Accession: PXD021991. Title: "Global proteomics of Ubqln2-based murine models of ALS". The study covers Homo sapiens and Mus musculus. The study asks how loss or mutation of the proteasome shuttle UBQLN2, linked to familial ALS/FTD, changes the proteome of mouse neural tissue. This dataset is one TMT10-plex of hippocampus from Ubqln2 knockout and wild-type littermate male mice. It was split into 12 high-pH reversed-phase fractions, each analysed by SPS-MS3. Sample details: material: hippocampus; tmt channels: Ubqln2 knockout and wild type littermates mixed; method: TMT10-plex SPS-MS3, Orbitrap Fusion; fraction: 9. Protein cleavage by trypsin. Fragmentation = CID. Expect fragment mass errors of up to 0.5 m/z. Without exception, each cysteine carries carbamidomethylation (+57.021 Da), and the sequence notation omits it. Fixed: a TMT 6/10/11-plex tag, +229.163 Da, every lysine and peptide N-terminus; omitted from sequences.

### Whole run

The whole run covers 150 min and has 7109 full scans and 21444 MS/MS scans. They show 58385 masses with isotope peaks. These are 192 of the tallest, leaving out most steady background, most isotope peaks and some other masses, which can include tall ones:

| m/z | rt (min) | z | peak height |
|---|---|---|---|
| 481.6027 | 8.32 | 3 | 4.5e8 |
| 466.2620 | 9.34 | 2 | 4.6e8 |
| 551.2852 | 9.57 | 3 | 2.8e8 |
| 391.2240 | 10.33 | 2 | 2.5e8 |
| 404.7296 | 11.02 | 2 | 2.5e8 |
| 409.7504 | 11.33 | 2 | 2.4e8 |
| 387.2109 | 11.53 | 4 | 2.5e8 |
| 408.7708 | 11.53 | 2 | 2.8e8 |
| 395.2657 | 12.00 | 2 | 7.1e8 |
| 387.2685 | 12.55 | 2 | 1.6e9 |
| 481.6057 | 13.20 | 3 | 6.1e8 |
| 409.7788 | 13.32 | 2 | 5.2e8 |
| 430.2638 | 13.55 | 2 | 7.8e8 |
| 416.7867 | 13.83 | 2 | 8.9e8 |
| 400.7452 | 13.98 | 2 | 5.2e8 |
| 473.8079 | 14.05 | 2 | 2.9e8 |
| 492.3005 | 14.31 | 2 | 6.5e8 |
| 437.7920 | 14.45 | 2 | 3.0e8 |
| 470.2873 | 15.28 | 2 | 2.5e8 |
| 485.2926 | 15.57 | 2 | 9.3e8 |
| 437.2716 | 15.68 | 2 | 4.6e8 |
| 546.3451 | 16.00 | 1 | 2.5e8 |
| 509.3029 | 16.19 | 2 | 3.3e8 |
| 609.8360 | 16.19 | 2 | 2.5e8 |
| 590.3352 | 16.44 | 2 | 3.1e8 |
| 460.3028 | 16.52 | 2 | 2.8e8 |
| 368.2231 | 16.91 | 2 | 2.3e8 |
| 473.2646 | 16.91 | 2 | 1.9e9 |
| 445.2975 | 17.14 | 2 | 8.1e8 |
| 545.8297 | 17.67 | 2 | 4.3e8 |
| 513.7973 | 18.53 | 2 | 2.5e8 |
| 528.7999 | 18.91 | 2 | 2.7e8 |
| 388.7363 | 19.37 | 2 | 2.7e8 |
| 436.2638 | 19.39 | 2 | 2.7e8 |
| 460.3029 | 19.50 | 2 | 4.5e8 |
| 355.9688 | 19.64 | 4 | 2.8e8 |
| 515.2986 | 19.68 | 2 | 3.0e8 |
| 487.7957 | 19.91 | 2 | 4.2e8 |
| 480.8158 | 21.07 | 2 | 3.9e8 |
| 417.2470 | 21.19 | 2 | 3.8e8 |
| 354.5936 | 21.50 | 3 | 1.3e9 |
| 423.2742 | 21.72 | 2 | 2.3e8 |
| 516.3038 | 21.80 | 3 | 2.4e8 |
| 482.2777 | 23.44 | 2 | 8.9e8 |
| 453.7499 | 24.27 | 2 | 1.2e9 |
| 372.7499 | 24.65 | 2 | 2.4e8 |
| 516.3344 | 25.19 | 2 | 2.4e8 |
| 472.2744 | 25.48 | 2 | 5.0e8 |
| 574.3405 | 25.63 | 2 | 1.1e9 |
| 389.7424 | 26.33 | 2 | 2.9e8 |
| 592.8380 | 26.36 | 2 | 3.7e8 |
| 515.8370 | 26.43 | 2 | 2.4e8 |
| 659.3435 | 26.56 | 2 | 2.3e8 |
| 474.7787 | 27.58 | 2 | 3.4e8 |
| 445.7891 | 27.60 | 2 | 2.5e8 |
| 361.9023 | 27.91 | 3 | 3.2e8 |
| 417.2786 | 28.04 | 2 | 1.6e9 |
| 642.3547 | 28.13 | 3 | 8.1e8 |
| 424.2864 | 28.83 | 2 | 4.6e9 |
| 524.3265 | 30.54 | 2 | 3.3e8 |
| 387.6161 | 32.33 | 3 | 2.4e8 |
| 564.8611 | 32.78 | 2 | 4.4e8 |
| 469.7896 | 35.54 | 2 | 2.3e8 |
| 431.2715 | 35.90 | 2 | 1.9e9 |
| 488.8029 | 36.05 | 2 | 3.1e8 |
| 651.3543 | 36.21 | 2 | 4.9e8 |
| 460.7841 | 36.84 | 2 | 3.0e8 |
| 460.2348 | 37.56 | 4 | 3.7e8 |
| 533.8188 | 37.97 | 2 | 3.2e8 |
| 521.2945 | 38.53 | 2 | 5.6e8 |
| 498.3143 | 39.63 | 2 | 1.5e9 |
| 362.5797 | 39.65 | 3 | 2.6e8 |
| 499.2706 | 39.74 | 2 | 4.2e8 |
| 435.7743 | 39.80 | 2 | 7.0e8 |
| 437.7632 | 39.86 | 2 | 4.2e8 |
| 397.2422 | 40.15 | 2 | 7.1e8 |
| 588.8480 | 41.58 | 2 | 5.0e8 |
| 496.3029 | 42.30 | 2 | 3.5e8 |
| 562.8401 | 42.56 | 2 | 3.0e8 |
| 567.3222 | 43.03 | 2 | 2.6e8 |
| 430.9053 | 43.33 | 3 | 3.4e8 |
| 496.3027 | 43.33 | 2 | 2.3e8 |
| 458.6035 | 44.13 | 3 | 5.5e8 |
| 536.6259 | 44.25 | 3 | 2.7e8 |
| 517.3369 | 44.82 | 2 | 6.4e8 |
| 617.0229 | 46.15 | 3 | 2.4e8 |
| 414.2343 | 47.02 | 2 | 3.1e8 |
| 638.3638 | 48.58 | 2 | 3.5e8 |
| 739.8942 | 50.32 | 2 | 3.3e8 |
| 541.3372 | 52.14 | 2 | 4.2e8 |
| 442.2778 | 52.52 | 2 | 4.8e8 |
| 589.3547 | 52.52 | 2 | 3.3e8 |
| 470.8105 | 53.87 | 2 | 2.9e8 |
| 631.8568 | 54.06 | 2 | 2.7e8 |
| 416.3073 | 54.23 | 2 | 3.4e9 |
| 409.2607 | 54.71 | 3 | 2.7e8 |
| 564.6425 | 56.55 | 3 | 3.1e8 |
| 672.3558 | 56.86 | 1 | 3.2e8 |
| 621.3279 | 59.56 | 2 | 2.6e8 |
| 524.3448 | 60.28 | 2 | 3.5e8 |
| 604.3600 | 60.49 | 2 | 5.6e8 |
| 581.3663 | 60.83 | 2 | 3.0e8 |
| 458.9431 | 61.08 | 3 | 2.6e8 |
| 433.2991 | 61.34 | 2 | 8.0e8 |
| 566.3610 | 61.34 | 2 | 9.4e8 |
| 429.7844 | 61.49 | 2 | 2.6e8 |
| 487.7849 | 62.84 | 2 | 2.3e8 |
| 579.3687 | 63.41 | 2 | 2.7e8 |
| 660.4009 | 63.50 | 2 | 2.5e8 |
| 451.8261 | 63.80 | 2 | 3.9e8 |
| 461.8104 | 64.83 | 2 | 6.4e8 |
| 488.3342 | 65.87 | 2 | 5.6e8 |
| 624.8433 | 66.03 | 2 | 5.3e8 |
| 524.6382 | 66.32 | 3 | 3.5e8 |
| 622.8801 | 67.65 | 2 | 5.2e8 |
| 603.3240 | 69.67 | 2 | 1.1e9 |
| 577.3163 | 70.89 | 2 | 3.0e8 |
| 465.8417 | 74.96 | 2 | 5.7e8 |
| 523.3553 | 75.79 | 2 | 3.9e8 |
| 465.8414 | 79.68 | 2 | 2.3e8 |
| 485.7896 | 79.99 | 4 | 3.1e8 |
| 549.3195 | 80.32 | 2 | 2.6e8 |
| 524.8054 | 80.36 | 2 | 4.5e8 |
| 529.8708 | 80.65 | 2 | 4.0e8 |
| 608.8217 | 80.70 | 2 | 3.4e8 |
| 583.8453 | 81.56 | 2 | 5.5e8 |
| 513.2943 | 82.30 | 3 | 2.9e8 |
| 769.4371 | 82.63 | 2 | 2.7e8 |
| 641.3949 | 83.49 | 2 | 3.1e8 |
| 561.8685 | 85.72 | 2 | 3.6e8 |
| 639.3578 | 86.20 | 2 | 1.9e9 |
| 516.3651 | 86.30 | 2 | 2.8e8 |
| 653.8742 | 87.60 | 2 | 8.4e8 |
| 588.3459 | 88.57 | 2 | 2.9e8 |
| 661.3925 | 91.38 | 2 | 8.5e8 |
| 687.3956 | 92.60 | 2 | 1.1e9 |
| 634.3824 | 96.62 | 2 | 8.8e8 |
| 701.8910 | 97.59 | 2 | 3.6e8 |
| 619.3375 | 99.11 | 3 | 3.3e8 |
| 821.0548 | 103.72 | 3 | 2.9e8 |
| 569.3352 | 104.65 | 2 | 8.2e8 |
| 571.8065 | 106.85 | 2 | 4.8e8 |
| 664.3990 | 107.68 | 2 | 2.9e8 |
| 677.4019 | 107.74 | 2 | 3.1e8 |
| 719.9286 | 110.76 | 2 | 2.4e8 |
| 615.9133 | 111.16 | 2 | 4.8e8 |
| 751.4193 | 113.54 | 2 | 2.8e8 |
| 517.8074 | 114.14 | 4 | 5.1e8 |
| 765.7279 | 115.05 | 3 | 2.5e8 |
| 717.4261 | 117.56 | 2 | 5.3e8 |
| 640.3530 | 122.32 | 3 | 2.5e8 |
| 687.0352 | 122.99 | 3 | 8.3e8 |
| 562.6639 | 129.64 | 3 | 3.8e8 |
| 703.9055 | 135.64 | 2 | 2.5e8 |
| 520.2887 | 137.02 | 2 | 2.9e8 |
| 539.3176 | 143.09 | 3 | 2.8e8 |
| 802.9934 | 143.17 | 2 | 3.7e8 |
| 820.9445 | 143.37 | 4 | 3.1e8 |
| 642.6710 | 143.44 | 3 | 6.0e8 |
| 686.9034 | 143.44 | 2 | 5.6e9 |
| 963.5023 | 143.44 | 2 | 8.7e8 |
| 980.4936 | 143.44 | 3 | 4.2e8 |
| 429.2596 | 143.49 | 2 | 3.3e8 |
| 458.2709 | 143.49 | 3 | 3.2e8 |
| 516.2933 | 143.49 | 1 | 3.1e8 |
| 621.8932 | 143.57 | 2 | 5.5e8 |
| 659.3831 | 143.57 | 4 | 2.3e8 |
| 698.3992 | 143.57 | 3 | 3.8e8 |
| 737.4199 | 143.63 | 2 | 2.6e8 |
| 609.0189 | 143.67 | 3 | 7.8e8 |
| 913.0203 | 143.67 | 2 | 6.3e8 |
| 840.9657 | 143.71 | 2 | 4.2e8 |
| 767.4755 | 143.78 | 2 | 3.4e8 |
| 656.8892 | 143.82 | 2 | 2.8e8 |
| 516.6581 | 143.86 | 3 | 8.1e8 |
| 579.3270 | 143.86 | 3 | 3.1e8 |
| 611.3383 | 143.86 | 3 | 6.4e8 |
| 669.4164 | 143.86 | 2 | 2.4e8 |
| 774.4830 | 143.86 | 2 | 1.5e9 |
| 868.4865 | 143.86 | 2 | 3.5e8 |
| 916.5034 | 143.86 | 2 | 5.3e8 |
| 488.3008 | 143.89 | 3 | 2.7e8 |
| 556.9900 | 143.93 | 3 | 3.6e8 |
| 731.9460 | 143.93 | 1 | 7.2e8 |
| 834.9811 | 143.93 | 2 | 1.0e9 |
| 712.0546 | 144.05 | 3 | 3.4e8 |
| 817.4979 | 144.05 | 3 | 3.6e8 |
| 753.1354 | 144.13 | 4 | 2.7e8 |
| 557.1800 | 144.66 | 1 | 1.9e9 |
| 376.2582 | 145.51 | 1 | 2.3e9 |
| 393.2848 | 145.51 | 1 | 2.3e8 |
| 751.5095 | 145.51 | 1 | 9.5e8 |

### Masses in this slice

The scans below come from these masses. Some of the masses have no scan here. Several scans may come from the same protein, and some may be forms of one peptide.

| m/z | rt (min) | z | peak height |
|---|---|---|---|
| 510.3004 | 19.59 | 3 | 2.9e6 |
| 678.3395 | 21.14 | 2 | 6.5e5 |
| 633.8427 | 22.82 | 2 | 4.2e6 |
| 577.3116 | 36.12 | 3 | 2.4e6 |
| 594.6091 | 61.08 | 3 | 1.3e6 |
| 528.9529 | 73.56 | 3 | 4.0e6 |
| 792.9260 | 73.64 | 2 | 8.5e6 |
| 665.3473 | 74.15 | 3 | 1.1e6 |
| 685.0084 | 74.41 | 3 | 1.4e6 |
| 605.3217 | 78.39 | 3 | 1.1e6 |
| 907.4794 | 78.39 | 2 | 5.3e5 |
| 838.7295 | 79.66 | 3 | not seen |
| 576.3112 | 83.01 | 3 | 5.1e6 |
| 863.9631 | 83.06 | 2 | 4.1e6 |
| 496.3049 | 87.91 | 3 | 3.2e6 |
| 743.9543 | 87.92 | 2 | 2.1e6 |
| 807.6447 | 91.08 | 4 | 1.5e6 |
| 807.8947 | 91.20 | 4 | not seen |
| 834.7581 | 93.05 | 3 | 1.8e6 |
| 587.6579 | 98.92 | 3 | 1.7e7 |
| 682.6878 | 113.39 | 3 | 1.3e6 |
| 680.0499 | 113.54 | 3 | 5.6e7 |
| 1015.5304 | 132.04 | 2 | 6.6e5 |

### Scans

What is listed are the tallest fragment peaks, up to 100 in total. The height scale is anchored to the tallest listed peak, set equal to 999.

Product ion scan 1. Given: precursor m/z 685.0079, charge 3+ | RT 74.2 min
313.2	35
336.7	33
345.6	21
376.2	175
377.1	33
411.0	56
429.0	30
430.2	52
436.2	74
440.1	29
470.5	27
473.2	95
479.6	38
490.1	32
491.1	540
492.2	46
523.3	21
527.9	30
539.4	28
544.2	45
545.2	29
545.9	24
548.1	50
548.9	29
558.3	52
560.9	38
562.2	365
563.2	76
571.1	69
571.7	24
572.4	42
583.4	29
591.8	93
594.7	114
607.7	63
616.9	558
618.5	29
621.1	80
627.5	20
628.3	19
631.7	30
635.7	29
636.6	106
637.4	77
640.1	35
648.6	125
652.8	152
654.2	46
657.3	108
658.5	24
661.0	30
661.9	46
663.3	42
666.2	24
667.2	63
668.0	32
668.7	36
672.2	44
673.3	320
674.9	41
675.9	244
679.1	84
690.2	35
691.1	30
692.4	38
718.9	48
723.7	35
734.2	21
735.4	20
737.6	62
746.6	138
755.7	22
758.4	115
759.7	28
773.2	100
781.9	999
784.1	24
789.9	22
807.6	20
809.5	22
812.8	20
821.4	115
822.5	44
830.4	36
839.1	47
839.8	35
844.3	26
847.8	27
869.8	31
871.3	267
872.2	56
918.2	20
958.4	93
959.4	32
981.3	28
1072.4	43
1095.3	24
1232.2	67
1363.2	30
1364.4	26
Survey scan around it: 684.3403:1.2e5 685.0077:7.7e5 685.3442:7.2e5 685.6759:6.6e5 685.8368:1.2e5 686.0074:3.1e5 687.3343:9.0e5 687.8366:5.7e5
Matches:
  QAEEALSNCMQADK, 99%
From: Janus kinase and microtubule-interacting protein 1 (Jakmip1, Q8BVL9)
Assigned peaks: 376.2 -> y1; 377.1 -> y1 iso1; 473.2 -> y2-H2O; 491.1 -> y2; 492.2 -> y2 iso1; 544.2 -> y3-H2O; 558.3 -> b3; 562.2 -> y3; 563.2 -> y3 iso1; 591.8 -> y8++; 616.9 -> b9++; 648.6 -> y9++; 673.3 -> b10-H2O++ or y4-NH3; 679.1 -> p-H2O+++; 690.2 -> y4; 746.6 -> b11++; 758.4 -> b5; 773.2 -> b12-H2O++ or b12-NH3++; 781.9 -> b12++; 821.4 -> y5; 822.5 -> y5 iso1; 871.3 -> b6; 872.2 -> b6 iso1; 958.4 -> b7; 959.4 -> b7 iso1; 981.3 -> y6; 1072.4 -> b8

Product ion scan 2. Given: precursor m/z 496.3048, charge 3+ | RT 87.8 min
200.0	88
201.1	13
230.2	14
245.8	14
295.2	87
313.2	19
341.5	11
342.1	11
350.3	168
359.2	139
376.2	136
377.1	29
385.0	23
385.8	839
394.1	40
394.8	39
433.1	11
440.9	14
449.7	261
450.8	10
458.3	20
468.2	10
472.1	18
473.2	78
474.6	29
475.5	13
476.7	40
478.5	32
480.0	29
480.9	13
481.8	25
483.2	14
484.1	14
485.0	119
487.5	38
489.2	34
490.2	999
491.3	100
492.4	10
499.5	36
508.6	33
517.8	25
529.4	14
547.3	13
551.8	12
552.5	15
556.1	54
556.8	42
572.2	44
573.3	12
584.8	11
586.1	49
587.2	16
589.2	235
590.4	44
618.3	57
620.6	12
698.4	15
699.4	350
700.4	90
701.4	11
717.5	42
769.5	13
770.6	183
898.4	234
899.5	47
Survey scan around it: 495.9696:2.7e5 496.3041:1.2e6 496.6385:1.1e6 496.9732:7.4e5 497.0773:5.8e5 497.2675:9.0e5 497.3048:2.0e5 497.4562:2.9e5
Matches:
  EIGGLAQVNK, 99%
From: AT-rich interactive domain-containing protein 1B (Arid1b, E9Q4N7)
Assigned peaks: 295.2 -> y3++; 350.3 -> b5++; 359.2 -> b1 or y1-NH3; 376.2 -> y1; 377.1 -> y1 iso1; 385.8 -> b6++; 394.8 -> y5++; 449.7 -> b7++; 473.2 -> y2-NH3; 480.0 -> y7++; 490.2 -> y2; 491.3 -> y2 iso1; 586.1 -> b4; 587.2 -> b4 iso1; 589.2 -> y3; 590.4 -> y3 iso1; 699.4 -> b5 or y4-H2O; 717.5 -> y4; 770.6 -> b6; 898.4 -> b7; 899.5 -> b7 iso1

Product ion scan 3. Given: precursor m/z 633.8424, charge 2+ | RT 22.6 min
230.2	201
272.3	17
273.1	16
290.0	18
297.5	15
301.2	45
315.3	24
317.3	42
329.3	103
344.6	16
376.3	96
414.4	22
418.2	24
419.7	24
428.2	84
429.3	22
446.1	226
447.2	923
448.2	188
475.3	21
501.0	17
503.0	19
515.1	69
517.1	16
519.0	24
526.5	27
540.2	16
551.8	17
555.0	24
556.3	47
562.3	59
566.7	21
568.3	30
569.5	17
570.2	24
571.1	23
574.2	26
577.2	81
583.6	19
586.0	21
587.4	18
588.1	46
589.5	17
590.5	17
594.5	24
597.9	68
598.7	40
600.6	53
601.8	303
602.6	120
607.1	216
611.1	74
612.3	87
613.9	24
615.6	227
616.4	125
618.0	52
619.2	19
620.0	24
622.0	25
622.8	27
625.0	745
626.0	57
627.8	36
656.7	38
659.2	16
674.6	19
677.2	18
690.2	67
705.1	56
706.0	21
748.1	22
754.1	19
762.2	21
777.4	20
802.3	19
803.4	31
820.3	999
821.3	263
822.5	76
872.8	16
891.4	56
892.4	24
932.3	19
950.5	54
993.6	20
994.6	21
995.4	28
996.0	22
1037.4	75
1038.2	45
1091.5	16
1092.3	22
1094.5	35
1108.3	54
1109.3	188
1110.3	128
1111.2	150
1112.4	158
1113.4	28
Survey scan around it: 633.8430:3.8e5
Matches:
  SEMQDAK, 99%
From: Janus kinase and microtubule-interacting protein 1 (Jakmip1, Q8BVL9)
Assigned peaks: 317.3 -> b1; 376.3 -> y1; 418.2 -> a2; 428.2 -> b2-H2O; 446.1 -> b2; 447.2 -> y2; 448.2 -> y2 iso1; 562.3 -> y3; 577.2 -> b3; 625.0 -> p-H2O++; 690.2 -> y4; 820.3 -> b5; 821.3 -> y5; 822.5 -> y5 iso1; 891.4 -> b6; 892.4 -> b6 iso1; 950.5 -> y6

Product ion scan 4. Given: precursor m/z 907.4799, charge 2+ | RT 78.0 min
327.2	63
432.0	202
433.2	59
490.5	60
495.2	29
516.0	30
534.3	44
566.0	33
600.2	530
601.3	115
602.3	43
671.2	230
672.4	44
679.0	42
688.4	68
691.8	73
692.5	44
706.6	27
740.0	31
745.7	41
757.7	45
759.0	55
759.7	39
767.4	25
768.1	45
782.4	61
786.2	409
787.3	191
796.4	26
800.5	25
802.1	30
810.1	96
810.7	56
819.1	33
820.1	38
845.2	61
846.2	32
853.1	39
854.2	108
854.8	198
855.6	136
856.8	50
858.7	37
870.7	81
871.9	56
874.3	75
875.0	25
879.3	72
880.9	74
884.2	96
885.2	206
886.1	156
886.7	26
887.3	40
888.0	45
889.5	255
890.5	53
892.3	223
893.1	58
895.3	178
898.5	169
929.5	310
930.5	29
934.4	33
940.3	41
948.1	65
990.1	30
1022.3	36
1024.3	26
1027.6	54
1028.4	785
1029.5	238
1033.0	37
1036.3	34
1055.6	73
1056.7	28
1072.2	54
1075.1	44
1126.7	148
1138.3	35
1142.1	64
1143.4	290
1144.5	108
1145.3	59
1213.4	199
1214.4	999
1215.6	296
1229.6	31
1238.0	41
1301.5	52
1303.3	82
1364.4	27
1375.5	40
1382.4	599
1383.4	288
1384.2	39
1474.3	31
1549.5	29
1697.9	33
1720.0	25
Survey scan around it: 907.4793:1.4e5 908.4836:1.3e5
Matches:
  QTAASAGLVDAPAPSAAS, 90%
From: Synapsin-2 (Syn2, Q64332)
Assigned peaks: 432.0 -> y5; 433.2 -> y5 iso1; 600.2 -> y7; 671.2 -> y8 or b5-NH3; 688.4 -> b5; 786.2 -> y9; 787.3 -> y9 iso1; 885.2 -> y10; 898.5 -> p-H2O++; 929.5 -> b8; 930.5 -> b8 iso1; 1028.4 -> b9; 1029.5 -> b9 iso1; 1126.7 -> y13 or b10-NH3; 1143.4 -> b10; 1144.5 -> b10 iso1; 1213.4 -> y14; 1214.4 -> b11; 1215.6 -> b11 iso1; 1382.4 -> b13; 1383.4 -> b13 iso1

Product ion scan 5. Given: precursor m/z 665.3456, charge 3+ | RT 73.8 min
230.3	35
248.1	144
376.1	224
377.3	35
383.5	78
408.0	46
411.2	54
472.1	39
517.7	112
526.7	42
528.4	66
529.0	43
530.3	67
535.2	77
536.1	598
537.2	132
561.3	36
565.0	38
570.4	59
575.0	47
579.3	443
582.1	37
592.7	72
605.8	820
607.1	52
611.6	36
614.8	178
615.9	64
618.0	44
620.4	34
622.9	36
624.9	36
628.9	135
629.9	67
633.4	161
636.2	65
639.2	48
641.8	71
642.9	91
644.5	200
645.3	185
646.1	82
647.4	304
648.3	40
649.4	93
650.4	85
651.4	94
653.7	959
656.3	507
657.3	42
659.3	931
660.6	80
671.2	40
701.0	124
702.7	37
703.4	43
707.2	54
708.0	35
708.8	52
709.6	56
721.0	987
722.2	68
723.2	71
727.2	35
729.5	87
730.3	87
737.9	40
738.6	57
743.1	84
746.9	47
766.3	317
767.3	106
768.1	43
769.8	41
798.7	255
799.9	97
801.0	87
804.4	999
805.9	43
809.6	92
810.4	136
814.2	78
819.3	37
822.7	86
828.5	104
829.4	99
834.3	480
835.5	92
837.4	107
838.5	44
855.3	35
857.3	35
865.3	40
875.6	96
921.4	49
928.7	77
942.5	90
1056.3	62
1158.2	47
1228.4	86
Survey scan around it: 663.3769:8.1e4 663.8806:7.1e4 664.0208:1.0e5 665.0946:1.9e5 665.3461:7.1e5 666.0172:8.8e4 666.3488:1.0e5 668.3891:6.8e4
Matches:
  NEIDLQNTATECK, 98%
From: Contactin-associated protein like 5-1 (Cntnap5a, Q0V8T9)
Assigned peaks: 376.1 -> y1; 377.3 -> y1 iso1; 517.7 -> y7-H2O++; 526.7 -> y7++; 536.1 -> y2; 537.2 -> y2 iso1; 579.3 -> b8++; 605.8 -> b9-H2O++; 614.8 -> b9++; 647.4 -> y9++; 656.3 -> b10-H2O++; 659.3 -> p-H2O+++; 721.0 -> b11-H2O++; 766.3 -> y4; 767.3 -> y4 iso1; 809.6 -> b12++; 819.3 -> y5-H2O; 837.4 -> y5; 838.5 -> y5 iso1; 942.5 -> b6; 1056.3 -> b7; 1228.4 -> b9

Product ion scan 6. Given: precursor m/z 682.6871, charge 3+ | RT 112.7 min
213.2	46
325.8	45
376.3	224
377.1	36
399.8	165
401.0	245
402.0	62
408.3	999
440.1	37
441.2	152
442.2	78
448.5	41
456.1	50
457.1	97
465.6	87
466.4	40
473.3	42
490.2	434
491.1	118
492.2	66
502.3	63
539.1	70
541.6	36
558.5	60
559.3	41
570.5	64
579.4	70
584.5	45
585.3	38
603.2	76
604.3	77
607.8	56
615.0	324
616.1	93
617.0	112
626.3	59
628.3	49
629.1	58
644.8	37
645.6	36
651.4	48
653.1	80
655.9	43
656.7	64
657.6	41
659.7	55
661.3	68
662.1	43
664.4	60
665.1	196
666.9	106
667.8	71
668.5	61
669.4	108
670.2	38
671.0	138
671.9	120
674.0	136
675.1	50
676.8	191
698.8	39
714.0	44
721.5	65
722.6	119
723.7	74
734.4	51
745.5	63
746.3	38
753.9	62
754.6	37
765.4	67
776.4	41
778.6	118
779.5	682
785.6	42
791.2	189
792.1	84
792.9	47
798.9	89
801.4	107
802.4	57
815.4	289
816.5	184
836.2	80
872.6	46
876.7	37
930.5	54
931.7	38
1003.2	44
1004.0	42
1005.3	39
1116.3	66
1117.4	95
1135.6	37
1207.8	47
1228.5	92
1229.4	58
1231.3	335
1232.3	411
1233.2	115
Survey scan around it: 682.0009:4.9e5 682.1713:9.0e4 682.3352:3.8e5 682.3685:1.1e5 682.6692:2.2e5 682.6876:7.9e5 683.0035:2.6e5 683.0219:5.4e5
Matches:
  LM(ox)GDEPDLDPDINK, 99%
From: Ubiquitin carboxyl-terminal hydrolase 9X (Usp9x, P70398) (or a close relative)
Assigned peaks: 376.3 -> y1; 408.3 -> y5++; 465.6 -> y6++; 490.2 -> y2 or b2; 603.2 -> y3; 628.3 -> y9++; 665.1 -> b10++; 676.8 -> p-H2O+++; 722.6 -> b11++; 778.6 -> y12++ or b12++; 791.2 -> b5; 792.1 -> b5 iso1; 815.4 -> y5; 816.5 -> y5 iso1; 836.2 -> b13++; 930.5 -> y6; 1231.3 -> b9

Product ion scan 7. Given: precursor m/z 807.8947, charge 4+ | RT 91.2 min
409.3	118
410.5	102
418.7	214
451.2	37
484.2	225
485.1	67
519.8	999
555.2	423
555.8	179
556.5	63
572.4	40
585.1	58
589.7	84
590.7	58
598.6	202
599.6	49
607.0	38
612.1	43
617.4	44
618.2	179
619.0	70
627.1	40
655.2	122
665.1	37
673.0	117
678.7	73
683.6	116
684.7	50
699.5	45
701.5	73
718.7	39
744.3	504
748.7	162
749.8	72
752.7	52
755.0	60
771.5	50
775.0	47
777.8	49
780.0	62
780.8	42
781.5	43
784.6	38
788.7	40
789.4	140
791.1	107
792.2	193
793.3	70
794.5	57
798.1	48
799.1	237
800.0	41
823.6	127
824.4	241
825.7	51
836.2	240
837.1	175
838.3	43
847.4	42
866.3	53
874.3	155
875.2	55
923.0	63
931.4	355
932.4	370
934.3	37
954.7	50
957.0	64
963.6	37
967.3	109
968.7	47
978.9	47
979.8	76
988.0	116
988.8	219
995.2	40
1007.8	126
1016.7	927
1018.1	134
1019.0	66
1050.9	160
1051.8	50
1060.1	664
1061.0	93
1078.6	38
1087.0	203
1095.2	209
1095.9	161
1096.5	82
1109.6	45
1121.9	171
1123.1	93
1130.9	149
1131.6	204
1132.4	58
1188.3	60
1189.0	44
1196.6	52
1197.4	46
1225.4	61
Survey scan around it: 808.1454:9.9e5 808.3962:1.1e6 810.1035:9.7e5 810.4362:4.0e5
Matches:
  TIGATYMAASGLNTAQCQEGGHPQEHLR via the M+1 peak, 98%
From: Adenylate cyclase type 9 (Adcy9, P51830)
Assigned peaks: 519.8 -> b8++; 572.4 -> b4; 874.3 -> y15++; 931.4 -> y16++; 967.3 -> b7; 988.0 -> y17++; 1016.7 -> y18++; 1060.1 -> y19++; 1095.9 -> y20++; 1109.6 -> b9

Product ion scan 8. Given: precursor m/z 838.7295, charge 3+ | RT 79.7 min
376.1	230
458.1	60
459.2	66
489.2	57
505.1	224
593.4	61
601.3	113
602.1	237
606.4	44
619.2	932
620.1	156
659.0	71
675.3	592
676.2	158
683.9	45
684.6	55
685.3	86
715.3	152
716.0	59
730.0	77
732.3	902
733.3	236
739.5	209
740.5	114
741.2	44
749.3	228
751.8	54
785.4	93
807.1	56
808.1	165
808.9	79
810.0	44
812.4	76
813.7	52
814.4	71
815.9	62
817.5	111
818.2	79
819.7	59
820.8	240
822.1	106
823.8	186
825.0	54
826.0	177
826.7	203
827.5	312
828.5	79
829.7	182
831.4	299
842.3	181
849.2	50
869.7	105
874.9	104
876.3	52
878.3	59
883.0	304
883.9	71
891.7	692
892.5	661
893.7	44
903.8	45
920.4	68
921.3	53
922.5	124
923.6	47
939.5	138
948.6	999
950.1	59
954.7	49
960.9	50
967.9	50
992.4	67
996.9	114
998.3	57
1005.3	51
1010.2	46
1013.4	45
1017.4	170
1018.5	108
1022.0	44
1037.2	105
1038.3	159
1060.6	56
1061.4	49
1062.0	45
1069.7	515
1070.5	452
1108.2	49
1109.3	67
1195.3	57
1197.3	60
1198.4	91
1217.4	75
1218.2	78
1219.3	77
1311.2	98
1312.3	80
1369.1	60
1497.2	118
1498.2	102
Matches:
  MQSVCSDCNGEGEVINEK, 99%
From: DnaJ homolog subfamily A member 2 (Dnaja2, Q9QYJ0)
Assigned peaks: 376.1 -> y1; 489.2 -> b2; 505.1 -> y2; 601.3 -> y3-H2O; 602.1 -> y9++ or y3-NH3; 619.2 -> y3; 620.1 -> y3 iso1; 675.3 -> b4; 676.2 -> b4 iso1; 715.3 -> y4-NH3; 732.3 -> y4; 733.3 -> y4 iso1; 739.5 -> y11++; 749.3 -> b11++; 814.4 -> y5-NH3; 831.4 -> y5; 842.3 -> b13++; 883.0 -> b14-H2O++; 891.7 -> b14++; 920.4 -> y14++; 939.5 -> b15-H2O++; 948.6 -> b15++; 1013.4 -> y16++; 1017.4 -> y7; 1018.5 -> y7 iso1; 1037.2 -> b7; 1069.7 -> b17++; 1197.3 -> b8

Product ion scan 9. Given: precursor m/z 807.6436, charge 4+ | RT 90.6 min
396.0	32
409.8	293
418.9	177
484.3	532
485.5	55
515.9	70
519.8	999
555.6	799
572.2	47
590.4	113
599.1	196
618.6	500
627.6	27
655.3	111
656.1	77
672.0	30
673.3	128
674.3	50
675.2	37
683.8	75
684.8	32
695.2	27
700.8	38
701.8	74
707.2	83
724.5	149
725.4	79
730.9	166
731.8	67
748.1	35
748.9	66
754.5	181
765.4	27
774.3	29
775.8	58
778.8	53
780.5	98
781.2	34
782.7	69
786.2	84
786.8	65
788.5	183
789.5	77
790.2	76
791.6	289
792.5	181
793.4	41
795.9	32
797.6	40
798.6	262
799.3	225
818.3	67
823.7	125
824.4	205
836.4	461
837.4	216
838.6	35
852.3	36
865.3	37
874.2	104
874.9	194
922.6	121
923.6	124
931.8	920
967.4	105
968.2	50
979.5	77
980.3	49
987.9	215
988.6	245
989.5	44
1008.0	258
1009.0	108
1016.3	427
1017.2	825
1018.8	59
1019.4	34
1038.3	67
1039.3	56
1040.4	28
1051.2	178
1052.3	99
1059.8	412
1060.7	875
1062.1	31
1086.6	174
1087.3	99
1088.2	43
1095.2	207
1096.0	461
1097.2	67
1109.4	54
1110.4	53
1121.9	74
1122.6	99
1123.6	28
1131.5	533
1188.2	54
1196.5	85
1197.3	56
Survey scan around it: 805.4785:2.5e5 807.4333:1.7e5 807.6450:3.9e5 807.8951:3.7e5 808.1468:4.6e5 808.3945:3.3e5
Matches:
  TIGATYMAASGLNTAQCQEGGHPQEHLR, 99%
From: Adenylate cyclase type 9 (Adcy9, P51830)
Assigned peaks: 572.2 -> b4; 673.3 -> b5; 674.3 -> b5 iso1; 707.2 -> y19+++; 724.5 -> y12++; 730.9 -> y20+++; 754.5 -> y21+++; 788.5 -> y13++; 791.6 -> b14++; 836.4 -> b6; 837.4 -> b6 iso1; 874.9 -> y15++; 931.8 -> y16++; 967.4 -> b7; 968.2 -> b7 iso1; 987.9 -> y17++; 1016.3 -> y18++; 1059.8 -> y19++; 1096.0 -> y20++; 1131.5 -> y21++; 1196.5 -> b10 or y22++

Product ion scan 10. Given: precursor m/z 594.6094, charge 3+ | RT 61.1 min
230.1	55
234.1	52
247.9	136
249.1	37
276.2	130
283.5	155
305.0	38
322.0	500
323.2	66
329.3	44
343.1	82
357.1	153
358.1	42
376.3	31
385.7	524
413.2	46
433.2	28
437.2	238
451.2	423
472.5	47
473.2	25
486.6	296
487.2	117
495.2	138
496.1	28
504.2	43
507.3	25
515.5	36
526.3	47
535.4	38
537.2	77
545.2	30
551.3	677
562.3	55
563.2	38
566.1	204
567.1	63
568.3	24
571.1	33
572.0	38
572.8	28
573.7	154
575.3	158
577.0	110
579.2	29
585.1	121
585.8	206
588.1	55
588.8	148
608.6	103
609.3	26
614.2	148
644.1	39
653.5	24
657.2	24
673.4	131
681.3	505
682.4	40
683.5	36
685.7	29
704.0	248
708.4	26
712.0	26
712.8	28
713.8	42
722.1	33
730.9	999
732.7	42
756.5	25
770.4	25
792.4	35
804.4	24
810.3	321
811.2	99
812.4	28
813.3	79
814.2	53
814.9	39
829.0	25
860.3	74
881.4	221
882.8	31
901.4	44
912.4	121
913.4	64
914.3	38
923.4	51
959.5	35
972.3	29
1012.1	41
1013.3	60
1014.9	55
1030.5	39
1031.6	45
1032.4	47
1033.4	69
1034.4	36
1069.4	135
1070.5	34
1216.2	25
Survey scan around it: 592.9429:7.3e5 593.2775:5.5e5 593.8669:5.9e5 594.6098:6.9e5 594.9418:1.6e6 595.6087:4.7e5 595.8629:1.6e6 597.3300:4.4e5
Matches:
  QHAFGMAEN(deam)EDFR, 65%
From: Synapsin-2 (Syn2, Q64332), if the peptide is right
Assigned peaks: 247.9 -> b2++; 283.5 -> b3++ or y4++; 322.0 -> y2; 357.1 -> b4++; 385.7 -> b5++; 437.2 -> y3; 451.2 -> b6++; 486.6 -> b7++; 495.2 -> b2; 496.1 -> b2 iso1; 551.3 -> b8++; 566.1 -> y4; 567.1 -> y4 iso1; 588.8 -> p-H2O+++; 608.6 -> y10++ or b9++; 673.4 -> b10++; 681.3 -> y5; 682.4 -> y5 iso1; 704.0 -> y12-H2O++; 712.8 -> y12++; 730.9 -> b11++; 770.4 -> b5; 810.3 -> y6; 811.2 -> y6 iso1; 881.4 -> y7; 901.4 -> b6; 972.3 -> b7; 1069.4 -> y9; 1070.5 -> y9 iso1

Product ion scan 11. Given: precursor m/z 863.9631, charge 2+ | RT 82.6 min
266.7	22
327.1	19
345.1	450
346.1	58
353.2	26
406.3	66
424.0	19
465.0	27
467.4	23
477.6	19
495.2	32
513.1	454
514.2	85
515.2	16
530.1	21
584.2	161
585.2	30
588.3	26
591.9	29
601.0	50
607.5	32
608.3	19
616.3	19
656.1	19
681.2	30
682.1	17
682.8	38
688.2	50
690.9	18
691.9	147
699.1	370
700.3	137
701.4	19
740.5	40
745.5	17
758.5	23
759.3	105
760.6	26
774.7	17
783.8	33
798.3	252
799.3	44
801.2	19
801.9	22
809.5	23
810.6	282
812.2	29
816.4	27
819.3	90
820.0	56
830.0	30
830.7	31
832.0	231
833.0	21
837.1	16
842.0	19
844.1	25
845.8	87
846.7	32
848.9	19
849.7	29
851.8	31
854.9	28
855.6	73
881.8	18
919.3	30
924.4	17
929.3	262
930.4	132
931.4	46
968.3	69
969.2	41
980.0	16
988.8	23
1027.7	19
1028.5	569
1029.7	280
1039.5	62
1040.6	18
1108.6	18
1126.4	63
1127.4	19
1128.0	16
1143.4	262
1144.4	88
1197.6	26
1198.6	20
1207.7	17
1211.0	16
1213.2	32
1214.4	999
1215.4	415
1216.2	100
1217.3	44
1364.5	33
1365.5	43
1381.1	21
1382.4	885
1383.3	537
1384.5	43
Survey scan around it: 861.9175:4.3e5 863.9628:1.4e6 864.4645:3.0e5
Against scan 4, this peptide measures about 87.03 Da lighter. The peaks in common include that scan's b5, b8, b9, b10, b11 and b13. Shifted by that mass: scan 4's y5 to 345.1 (y4 here), y7 to 513.1 (y6 here), y9 to 699.1 (y8 here).
Matches:
  QTAASAGLVDAPAPSAA, 99%
From: Synapsin-2 (Syn2, Q64332)
Assigned peaks: 345.1 -> y4; 495.2 -> y6-H2O; 513.1 -> y6; 514.2 -> y6 iso1; 530.1 -> b3; 584.2 -> y7 or b4-NH3; 681.2 -> y8-H2O; 682.1 -> y8-H2O iso1; 688.2 -> b5; 699.1 -> y8; 759.3 -> b6; 798.3 -> y9 or b7-H2O; 816.4 -> b7; 854.9 -> p-H2O++; 929.3 -> b8; 930.4 -> b8 iso1; 968.3 -> y11; 969.2 -> y11 iso1; 1028.5 -> b9; 1029.7 -> b9 iso1; 1039.5 -> y12; 1040.6 -> y12 iso1; 1143.4 -> b10; 1144.4 -> b10 iso1; 1214.4 -> b11; 1215.4 -> b11 iso1; 1364.5 -> b13-H2O; 1365.5 -> b13-NH3; 1382.4 -> b13; 1383.3 -> b13 iso1

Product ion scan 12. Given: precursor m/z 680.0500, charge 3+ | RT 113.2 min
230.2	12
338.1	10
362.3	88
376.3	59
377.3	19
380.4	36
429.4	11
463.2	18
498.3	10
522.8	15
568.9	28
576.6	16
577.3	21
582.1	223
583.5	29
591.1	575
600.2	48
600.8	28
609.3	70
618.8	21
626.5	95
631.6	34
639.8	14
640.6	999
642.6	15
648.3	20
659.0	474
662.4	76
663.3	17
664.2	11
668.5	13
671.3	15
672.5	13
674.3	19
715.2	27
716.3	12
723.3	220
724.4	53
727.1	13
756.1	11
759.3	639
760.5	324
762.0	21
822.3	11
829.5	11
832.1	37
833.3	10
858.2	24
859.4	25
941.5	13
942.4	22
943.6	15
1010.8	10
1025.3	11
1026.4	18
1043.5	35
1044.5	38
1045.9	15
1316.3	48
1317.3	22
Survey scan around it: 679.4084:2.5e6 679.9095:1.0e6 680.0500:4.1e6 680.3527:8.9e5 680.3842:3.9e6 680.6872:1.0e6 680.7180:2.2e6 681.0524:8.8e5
Matches: unidentified

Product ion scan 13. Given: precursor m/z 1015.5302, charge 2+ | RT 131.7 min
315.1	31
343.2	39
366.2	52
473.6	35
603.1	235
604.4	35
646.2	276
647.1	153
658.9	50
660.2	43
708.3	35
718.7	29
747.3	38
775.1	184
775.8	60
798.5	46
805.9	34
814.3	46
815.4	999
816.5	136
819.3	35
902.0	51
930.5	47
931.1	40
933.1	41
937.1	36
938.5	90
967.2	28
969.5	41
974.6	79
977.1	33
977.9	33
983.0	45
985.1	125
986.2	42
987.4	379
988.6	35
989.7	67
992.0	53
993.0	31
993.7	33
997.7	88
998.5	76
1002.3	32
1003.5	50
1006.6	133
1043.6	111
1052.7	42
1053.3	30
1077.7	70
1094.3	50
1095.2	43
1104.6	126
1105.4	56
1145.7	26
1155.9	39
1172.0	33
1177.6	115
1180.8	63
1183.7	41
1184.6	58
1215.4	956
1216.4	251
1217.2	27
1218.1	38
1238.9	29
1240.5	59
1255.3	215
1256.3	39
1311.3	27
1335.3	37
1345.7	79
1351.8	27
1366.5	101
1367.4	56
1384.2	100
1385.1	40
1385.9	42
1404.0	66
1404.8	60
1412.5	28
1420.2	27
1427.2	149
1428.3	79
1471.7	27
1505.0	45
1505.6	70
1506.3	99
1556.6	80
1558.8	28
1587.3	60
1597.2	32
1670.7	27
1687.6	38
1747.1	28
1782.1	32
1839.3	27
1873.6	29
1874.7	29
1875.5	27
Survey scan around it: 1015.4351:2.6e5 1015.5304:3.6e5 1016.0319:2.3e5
Against scan 6, the neutral mass is about 15.99 Da lighter. Shared peaks include scan 6's y3, y5 and y6. Shifted by that mass: scan 6's b5 to 775.1, b9 to 1215.4.
Matches:
  LMGDEPDLDPDINK, 99%
From: Ubiquitin carboxyl-terminal hydrolase 9X (Usp9x, P70398) (or a close relative)
Assigned peaks: 315.1 -> a1; 343.2 -> b1; 603.1 -> y3; 646.2 -> b4; 647.1 -> b4 iso1; 747.3 -> a5; 775.1 -> b5; 815.4 -> y5; 816.5 -> y5 iso1; 930.5 -> y6; 987.4 -> b7; 988.6 -> b7 iso1; 1006.6 -> p-H2O++; 1043.6 -> y7; 1215.4 -> b9; 1216.4 -> b9 iso1; 1255.3 -> y9; 1256.3 -> y9 iso1; 1366.5 -> y10-H2O; 1367.4 -> y10-H2O iso1; 1427.2 -> b11; 1428.3 -> b11 iso1; 1556.6 -> y12; 1687.6 -> y13

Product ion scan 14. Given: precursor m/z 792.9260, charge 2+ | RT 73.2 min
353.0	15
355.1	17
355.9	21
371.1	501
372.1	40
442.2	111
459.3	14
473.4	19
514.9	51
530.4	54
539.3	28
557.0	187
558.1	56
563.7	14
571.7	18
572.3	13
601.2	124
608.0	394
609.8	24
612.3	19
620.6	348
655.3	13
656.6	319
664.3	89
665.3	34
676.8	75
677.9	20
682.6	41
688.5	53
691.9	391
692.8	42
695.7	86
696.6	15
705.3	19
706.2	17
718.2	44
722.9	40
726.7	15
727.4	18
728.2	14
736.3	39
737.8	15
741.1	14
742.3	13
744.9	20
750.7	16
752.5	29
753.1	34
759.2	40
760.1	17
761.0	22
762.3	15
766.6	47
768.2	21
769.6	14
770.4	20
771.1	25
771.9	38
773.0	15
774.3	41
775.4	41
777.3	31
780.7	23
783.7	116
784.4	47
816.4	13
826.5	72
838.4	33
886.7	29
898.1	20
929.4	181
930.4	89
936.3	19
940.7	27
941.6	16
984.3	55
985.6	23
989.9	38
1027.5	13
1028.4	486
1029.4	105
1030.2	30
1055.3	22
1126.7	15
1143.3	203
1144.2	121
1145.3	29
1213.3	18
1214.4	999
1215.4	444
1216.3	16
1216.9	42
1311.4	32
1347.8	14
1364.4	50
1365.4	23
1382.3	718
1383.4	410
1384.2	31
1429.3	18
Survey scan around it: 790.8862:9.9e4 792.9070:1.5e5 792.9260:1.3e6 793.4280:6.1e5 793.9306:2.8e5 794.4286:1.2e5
Against scan 11, this peptide measures about 142.07 Da lighter. The peaks in common include scan 11's b6, b8, b9, b10 and b11. Moved by the same mass: that scan's y6 to 371.1 (y4 here), y8 to 557.0 (y6 here), y11 to 826.5 (y9 here).
Matches:
  QTAASAGLVDAPAPS, 99%
From: Synapsin-2 (Syn2, Q64332)
Assigned peaks: 371.1 -> y4; 372.1 -> y4 iso1; 442.2 -> y5 or b2-NH3; 557.0 -> y6; 558.1 -> y6 iso1; 601.2 -> b4; 759.2 -> b6; 760.1 -> b6 iso1; 783.7 -> p-H2O++; 826.5 -> y9; 929.4 -> b8; 930.4 -> b8 iso1; 984.3 -> y11; 1028.4 -> b9; 1029.4 -> b9 iso1; 1055.3 -> y12; 1143.3 -> b10; 1144.2 -> b10 iso1; 1214.4 -> b11; 1215.4 -> b11 iso1; 1311.4 -> b12

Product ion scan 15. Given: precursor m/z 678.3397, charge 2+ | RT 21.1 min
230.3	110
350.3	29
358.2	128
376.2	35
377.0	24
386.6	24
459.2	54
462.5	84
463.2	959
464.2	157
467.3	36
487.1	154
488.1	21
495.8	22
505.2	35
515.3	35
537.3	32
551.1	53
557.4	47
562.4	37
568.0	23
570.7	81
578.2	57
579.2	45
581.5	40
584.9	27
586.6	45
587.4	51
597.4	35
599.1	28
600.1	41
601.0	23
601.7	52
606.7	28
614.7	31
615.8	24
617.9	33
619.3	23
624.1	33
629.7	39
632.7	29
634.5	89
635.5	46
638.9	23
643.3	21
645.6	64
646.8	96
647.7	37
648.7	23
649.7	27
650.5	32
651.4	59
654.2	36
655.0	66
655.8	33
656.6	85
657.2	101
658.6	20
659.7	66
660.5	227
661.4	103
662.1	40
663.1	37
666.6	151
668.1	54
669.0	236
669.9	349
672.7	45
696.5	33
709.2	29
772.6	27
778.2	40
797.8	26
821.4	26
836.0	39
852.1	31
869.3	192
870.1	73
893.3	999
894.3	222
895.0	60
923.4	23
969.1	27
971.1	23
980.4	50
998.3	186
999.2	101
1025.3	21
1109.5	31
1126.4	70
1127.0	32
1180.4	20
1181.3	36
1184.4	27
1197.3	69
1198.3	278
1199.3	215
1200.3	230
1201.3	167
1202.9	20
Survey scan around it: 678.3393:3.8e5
Matches:
  QECMDSK, 99%
From: Heat shock factor protein 1 (Hsf1, P38532)
Assigned peaks: 358.2 -> b1 or y1-H2O; 376.2 -> y1; 459.2 -> a2; 463.2 -> y2; 464.2 -> y2 iso1; 487.1 -> b2; 488.1 -> b2 iso1; 578.2 -> y3; 619.3 -> a3; 669.0 -> p-H2O++; 709.2 -> y4; 778.2 -> b4; 869.3 -> y5; 870.1 -> y5 iso1; 893.3 -> b5; 894.3 -> b5 iso1; 998.3 -> y6; 999.2 -> y6 iso1

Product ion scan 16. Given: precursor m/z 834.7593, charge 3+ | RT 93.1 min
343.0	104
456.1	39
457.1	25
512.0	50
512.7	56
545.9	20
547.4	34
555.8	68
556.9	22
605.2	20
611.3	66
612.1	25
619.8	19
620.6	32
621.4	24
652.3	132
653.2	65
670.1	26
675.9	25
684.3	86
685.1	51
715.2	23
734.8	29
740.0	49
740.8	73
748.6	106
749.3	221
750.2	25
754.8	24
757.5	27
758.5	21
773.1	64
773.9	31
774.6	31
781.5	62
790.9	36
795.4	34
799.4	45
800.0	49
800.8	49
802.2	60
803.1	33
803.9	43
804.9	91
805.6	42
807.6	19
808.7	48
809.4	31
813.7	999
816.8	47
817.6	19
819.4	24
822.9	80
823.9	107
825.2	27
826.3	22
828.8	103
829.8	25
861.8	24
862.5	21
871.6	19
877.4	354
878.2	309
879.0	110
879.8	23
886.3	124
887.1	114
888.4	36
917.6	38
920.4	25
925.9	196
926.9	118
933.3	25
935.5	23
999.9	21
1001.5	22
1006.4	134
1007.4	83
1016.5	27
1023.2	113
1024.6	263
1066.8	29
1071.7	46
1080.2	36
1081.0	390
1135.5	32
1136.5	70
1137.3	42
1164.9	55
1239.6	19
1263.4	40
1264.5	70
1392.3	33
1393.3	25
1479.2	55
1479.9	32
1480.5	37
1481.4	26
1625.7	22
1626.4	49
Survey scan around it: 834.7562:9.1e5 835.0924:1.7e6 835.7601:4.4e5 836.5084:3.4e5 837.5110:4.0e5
Matches:
  WENNIHSEQEEPQPVLPAR, 99%
From: Transmembrane protein 132B (Tmem132b, F7BAB2)
Assigned peaks: 343.0 -> y3; 456.1 -> y4; 652.3 -> y6; 653.2 -> y6 iso1; 684.3 -> b9++; 749.3 -> b10++; 773.1 -> b4; 808.7 -> y14++; 813.7 -> b11++; 828.8 -> p-H2O+++; 861.8 -> b12++; 877.4 -> y8; 886.3 -> b5; 925.9 -> b13++; 1006.4 -> y9; 1007.4 -> y9 iso1; 1081.0 -> b16++; 1135.5 -> y10; 1625.7 -> b11

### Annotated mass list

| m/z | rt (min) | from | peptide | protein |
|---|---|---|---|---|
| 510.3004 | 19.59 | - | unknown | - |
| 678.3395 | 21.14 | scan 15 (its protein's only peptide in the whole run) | QECMDSK | Hsf1 (rests on one peptide) |
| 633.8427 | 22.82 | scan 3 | SEMQDAK | Jakmip1 |
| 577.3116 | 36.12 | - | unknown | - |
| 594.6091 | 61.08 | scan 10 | QHAFGMAEN(deam)EDFR (uncertain) | Syn2, if the peptide is right |
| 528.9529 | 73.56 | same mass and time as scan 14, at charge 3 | QTAASAGLVDAPAPS | Syn2 |
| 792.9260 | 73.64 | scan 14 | QTAASAGLVDAPAPS | Syn2 |
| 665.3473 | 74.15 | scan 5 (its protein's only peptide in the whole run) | NEIDLQNTATECK | Cntnap5a (rests on one peptide) |
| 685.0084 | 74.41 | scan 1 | QAEEALSNCMQADK | Jakmip1 |
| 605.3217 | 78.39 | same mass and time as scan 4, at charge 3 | QTAASAGLVDAPAPSAAS | Syn2 |
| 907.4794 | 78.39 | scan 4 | QTAASAGLVDAPAPSAAS | Syn2 |
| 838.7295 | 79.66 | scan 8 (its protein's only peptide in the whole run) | MQSVCSDCNGEGEVINEK | Dnaja2 (rests on one peptide) |
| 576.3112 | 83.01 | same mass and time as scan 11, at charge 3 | QTAASAGLVDAPAPSAA | Syn2 |
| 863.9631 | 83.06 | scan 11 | QTAASAGLVDAPAPSAA | Syn2 |
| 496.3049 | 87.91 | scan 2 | EIGGLAQVNK | Arid1b |
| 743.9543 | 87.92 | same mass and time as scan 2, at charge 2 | EIGGLAQVNK | Arid1b |
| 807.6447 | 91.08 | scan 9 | TIGATYMAASGLNTAQCQEGGHPQEHLR | Adcy9 |
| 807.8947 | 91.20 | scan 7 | TIGATYMAASGLNTAQCQEGGHPQEHLR via the M+1 peak | Adcy9 |
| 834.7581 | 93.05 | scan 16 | WENNIHSEQEEPQPVLPAR | Tmem132b |
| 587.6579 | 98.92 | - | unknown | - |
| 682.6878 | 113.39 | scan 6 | LM(ox)GDEPDLDPDINK | Usp9x (or a close relative) |
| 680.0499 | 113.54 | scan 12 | unknown | - |
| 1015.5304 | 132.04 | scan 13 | LMGDEPDLDPDINK | Usp9x (or a close relative) |

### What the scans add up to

- Scans 1 and 3: 2 peptides of Janus kinase and microtubule-interacting protein 1 (Jakmip1, Q8BVL9). These scans cover residues 164-177 and 582-588 of its 626 residues.
- Scans 4, 11 and 14: 3 peptides of Synapsin-2 (Syn2, Q64332). These scans cover residues 94-111 of its 586 residues. Scan 10 may belong here too.